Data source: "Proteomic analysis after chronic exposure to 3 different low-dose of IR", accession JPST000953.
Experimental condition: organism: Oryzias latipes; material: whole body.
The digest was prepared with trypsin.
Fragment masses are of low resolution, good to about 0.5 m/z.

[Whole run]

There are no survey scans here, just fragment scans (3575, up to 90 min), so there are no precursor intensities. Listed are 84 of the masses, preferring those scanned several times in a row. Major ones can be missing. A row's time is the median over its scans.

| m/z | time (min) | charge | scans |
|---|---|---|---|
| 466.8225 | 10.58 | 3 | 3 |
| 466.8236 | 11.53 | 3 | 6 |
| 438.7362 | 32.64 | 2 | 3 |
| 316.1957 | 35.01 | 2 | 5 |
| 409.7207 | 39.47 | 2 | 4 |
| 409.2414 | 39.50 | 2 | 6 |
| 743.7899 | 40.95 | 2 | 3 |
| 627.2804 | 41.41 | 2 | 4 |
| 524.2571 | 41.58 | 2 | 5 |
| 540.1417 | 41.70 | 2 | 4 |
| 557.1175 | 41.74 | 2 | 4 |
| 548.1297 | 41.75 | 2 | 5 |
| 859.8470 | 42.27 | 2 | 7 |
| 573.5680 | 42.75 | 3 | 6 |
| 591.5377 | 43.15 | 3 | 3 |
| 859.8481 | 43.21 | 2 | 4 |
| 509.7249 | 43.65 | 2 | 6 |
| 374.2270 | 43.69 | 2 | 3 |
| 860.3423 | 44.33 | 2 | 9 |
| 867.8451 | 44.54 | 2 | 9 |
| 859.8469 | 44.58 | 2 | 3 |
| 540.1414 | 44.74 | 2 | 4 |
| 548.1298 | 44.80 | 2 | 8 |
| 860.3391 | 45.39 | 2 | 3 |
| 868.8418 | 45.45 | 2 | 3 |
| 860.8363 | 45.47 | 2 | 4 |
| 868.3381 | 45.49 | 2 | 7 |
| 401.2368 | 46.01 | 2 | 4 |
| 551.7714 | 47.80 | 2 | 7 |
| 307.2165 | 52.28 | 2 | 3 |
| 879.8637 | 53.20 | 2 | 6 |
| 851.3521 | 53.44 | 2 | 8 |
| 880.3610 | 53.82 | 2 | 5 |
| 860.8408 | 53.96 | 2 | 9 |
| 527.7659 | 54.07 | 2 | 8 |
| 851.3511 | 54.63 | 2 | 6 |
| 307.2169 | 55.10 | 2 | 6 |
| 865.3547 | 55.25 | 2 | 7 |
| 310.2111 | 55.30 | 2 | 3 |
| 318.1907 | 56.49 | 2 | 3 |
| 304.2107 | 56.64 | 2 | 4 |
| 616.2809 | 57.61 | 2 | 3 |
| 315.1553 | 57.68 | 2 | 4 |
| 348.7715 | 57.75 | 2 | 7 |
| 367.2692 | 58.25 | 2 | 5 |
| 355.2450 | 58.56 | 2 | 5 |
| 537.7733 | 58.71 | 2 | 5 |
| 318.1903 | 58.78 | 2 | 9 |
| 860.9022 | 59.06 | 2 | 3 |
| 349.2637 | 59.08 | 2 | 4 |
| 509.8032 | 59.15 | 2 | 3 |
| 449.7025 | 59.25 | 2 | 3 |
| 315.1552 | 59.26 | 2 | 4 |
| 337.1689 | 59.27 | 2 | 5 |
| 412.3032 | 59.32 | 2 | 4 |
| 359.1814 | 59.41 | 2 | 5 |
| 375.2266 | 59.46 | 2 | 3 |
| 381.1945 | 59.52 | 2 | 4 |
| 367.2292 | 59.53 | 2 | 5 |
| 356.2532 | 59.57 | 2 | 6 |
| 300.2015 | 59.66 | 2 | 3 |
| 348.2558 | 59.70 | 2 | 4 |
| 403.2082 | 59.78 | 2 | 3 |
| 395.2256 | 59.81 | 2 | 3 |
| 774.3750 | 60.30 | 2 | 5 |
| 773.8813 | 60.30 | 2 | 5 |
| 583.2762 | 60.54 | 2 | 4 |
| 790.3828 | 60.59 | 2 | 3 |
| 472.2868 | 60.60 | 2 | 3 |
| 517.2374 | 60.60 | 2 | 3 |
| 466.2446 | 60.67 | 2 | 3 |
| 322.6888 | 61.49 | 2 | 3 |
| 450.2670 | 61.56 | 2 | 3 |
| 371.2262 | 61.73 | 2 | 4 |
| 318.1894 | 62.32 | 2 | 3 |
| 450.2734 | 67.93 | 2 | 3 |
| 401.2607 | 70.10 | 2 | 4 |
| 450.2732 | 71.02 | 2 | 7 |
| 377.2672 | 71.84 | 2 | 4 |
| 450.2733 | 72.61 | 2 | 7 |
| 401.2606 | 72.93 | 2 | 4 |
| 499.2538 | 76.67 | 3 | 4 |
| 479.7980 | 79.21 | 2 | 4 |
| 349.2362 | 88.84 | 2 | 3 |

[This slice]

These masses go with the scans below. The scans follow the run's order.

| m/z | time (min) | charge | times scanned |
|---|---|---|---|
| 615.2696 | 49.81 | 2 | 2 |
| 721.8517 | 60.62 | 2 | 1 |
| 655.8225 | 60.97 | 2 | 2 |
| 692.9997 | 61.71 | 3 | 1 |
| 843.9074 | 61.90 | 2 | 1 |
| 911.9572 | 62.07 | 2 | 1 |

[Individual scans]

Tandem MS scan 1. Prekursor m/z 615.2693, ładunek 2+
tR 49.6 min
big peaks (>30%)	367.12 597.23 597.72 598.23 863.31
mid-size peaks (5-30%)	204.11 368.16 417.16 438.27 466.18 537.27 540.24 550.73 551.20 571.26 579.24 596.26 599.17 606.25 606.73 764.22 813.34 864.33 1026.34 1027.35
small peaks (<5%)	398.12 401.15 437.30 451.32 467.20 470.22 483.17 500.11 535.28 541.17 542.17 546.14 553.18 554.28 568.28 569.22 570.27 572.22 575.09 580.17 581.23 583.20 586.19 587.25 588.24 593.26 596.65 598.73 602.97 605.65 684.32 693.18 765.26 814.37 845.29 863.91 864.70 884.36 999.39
Assigned peaks:
204.11	y2
367.12	y3
466.18	y4
537.27	y5
684.32	y6
813.34	y7
884.36	y8
999.39	y9
550.73	y10++
417.16	b4
546.14	b5
693.18	b6
764.22	b7
863.31	b8
1026.34	b9
845.29	b8-H2O
606.25	prec-H2O++
368.16	y3 13C
765.26	b7 13C
814.37	y7 13C
1027.35	b9 13C
Proposed peptide: [Acetyl]-STDAEM[Oxidation]AVYGK
ID confidence: 99%
Other candidates: n/a

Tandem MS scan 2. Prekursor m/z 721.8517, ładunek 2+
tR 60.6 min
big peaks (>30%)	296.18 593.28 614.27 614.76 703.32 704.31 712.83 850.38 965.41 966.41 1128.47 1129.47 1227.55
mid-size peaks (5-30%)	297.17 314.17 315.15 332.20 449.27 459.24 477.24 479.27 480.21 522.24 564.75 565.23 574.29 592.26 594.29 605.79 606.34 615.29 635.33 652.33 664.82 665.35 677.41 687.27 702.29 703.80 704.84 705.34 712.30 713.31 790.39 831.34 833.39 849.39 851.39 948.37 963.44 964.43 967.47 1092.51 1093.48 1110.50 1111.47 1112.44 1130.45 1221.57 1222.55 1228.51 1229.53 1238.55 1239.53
Assigned peaks:
332.20	y3
479.27	y4
593.28	y5
850.38	y7
965.41	y8
1128.47	y9
564.75	y9++
1227.55	y10
614.27	y10++
664.82	y11++
314.17	b3
477.24	b4
592.26	b5
849.39	b7
963.44	b8
1110.50	b9
1238.55	b10
833.39	y7-NH3
948.37	y8-NH3
1111.47	y9-NH3
296.18	b3-H2O
459.24	b4-H2O
574.29	b5-H2O
702.29	b6-H2O
703.32	b6-NH3
831.34	b7-H2O
1092.51	b9-H2O
1093.48	b9-NH3
1221.57	b10-NH3
449.27	a4
712.30	prec-H2O++
480.21	y4 13C
594.29	y5 13C
851.39	y7 13C
964.43	b8 13C
966.41	y8 13C
1112.44	y9-NH3 13C
1129.47	y9 13C
1222.55	b10-NH3 13C
1228.51	y10 13C
1239.53	b10 13C
Proposed peptide: LTVYDQENFQGK at M+1
ID confidence: 99%
Other candidates: n/a

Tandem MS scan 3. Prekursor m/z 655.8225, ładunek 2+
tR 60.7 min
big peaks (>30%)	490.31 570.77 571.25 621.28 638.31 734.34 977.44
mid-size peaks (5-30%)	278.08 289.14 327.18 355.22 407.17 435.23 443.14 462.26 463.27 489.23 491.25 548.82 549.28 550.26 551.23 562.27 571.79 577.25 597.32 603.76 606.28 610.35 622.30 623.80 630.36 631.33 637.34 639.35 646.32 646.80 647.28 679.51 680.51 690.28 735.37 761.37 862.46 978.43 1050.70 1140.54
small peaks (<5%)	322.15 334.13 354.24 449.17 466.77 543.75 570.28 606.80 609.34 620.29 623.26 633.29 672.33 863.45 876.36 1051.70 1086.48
Assigned peaks:
322.15	y2
435.23	y3
550.26	y4
621.28	y5
734.34	y6
862.46	y7
977.44	y8
489.23	y8++
1140.54	y9
570.77	y9++
606.28	y10++
334.13	b3
449.17	b4
577.25	b5
690.28	b6
761.37	b7
876.36	b8
672.33	b6-H2O
549.28	a5
646.80	prec-H2O++
551.23	y4 13C
622.30	y5 13C
735.37	y6 13C
863.45	y7 13C
978.43	y8 13C
Proposed peptide: VAYN[Deamidated]QIADIM[Oxidation]R
ID confidence: 95%
Other candidates: VAYNQ[Deamidated]IADIM[Oxidation]R (5%)
Too few site-determining ions to place the modification firmly.

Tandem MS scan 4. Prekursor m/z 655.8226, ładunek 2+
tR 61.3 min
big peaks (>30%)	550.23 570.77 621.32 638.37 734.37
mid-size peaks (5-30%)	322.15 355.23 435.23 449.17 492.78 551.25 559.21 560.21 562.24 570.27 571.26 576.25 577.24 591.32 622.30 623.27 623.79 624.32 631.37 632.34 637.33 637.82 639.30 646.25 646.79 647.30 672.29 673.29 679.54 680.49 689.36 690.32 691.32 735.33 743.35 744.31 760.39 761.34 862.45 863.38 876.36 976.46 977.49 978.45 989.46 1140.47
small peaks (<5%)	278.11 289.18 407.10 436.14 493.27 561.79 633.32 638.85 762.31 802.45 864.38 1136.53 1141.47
The same precursor as scan 3. The peaks in common include scan 3's y3, y4, y5, y6, y7, y8, y9 and y9++.
Assigned peaks:
322.15	y2
435.23	y3
550.23	y4
621.32	y5
734.37	y6
862.45	y7
977.49	y8
1140.47	y9
570.77	y9++
449.17	b4
577.24	b5
690.32	b6
761.34	b7
876.36	b8
989.46	b9
1136.53	b10
559.21	b5-H2O
560.21	b5-NH3
672.29	b6-H2O
673.29	b6-NH3
743.35	b7-H2O
744.31	b7-NH3
646.79	prec-H2O++
436.14	y3 13C
551.25	y4 13C
622.30	y5 13C
691.32	b6 13C
735.33	y6 13C
762.31	b7 13C
978.45	y8 13C
1141.47	y9 13C
Proposed peptide: VAYN[Deamidated]QIADIM[Oxidation]R
ID confidence: 90%
Other candidates: VAYNQ[Deamidated]IADIM[Oxidation]R (5%)
Too few site-determining ions to place the modification firmly.

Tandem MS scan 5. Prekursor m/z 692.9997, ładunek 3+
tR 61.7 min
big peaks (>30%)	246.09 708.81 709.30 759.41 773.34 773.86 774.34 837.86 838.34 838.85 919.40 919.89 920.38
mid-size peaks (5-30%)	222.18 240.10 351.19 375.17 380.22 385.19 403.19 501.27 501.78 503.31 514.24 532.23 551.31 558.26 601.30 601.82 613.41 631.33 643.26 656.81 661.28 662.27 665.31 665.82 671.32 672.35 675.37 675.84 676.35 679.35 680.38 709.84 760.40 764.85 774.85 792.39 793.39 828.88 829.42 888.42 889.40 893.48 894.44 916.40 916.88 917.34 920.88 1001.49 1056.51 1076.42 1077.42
Assigned peaks:
246.09	y2
503.31	y4
631.33	y5
759.41	y7
380.22	y7++
888.42	y8
1001.49	y9
501.27	y9++
601.30	y11++
665.31	y12++
709.30	y13++
773.86	y14++
837.86	y15++
919.89	y16++
240.10	b2
403.19	b3
532.23	b4
661.28	b5
1076.42	b9
916.88	b16++
222.18	b2-H2O
385.19	b3-H2O
514.24	b4-H2O
643.26	b5-H2O
375.17	y3 or a3
613.41	y5-H2O or y16+++
662.27	b5 13C
889.40	y8 13C
1077.42	b9 13C
Proposed peptide: [Gln->pyro-Glu]-QKYEESQAELEGAQKEAR
ID confidence: 99%
Other candidates: n/a

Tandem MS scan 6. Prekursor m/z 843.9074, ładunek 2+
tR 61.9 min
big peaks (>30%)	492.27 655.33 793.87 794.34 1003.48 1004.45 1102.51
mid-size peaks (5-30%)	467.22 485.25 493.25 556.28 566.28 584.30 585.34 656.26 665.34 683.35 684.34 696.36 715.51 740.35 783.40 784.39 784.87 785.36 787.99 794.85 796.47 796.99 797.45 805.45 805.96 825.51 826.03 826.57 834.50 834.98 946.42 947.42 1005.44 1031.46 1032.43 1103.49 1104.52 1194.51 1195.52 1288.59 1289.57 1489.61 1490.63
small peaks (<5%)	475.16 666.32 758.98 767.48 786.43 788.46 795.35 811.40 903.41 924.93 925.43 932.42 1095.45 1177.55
Assigned peaks:
492.27	y4
655.33	y5
783.40	y6
946.42	y7
1003.48	y8
1102.51	y9
1288.59	y10
1489.61	y13
793.87	y14++
584.30	b6
683.35	b7
740.35	b8
903.41	b9
1031.46	b10
1194.51	b11
475.16	y4-NH3
784.87	y14-H2O++
566.28	b6-H2O
665.34	b7-H2O
1177.55	b11-NH3
556.28	a6
834.50	prec-H2O++
493.25	y4 13C
585.34	b6 13C
656.26	y5 13C
666.32	b7-H2O 13C
684.34	b7 13C
784.39	y6 13C
947.42	y7 13C
1004.45	y8 13C
1032.43	b10 13C
1103.49	y9 13C
1195.52	b11 13C
1289.57	y10 13C
1490.63	y13 13C
Proposed peptide: VPGGSWVGYQYPGYR at M+1
ID confidence: 99%
Other candidates: n/a

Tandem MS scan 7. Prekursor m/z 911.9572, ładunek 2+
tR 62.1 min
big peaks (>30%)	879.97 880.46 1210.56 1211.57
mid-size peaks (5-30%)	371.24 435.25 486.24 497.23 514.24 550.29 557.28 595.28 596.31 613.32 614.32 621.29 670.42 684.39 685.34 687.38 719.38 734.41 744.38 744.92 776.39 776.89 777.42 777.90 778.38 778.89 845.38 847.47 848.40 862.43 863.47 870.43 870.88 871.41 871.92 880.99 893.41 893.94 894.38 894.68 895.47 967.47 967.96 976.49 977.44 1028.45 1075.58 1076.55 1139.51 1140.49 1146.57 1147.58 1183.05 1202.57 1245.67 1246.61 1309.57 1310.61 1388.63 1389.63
Against scan 4, this peptide measures about 512.27 Da heavier. The peaks in common include that scan's y3, y4, y5, y6 and y7. Moved by the same mass: scan 4's b6 to 1202.57 (b11 here), b8 to 1388.63 (b13 here).
Assigned peaks:
435.25	y3
550.29	y4
621.29	y5
734.41	y6
862.43	y7
976.49	y8
1139.51	y9
1210.56	y10
1309.57	y11
719.38	y12++
776.39	y13++
514.24	b5
613.32	b6
684.39	b7
847.47	b8
1202.57	b11
1388.63	b13
845.38	y7-NH3
497.23	b5-NH3
595.28	b6-H2O
486.24	a5
1245.67	a12
614.32	b6 13C
685.34	b7 13C
848.40	b8 13C
863.47	y7 13C
977.44	y8 13C
1140.49	y9 13C
1211.57	y10 13C
1310.61	y11 13C
1389.63	b13 13C
Proposed peptide: VGDNKVAYNQIADIM[Oxidation]R
ID confidence: 99%
Other candidates: n/a

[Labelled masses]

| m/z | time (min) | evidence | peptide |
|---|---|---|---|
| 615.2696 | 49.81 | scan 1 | [Acetyl]-STDAEM[Oxidation]AVYGK |
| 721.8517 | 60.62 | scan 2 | LTVYDQENFQGK at M+1 |
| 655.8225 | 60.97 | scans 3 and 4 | VAYN[Deamidated]QIADIM[Oxidation]R (site uncertain) |
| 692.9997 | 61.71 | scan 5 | [Gln->pyro-Glu]-QKYEESQAELEGAQKEAR |
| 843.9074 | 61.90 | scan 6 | VPGGSWVGYQYPGYR at M+1 |
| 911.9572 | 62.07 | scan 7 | VGDNKVAYNQIADIM[Oxidation]R |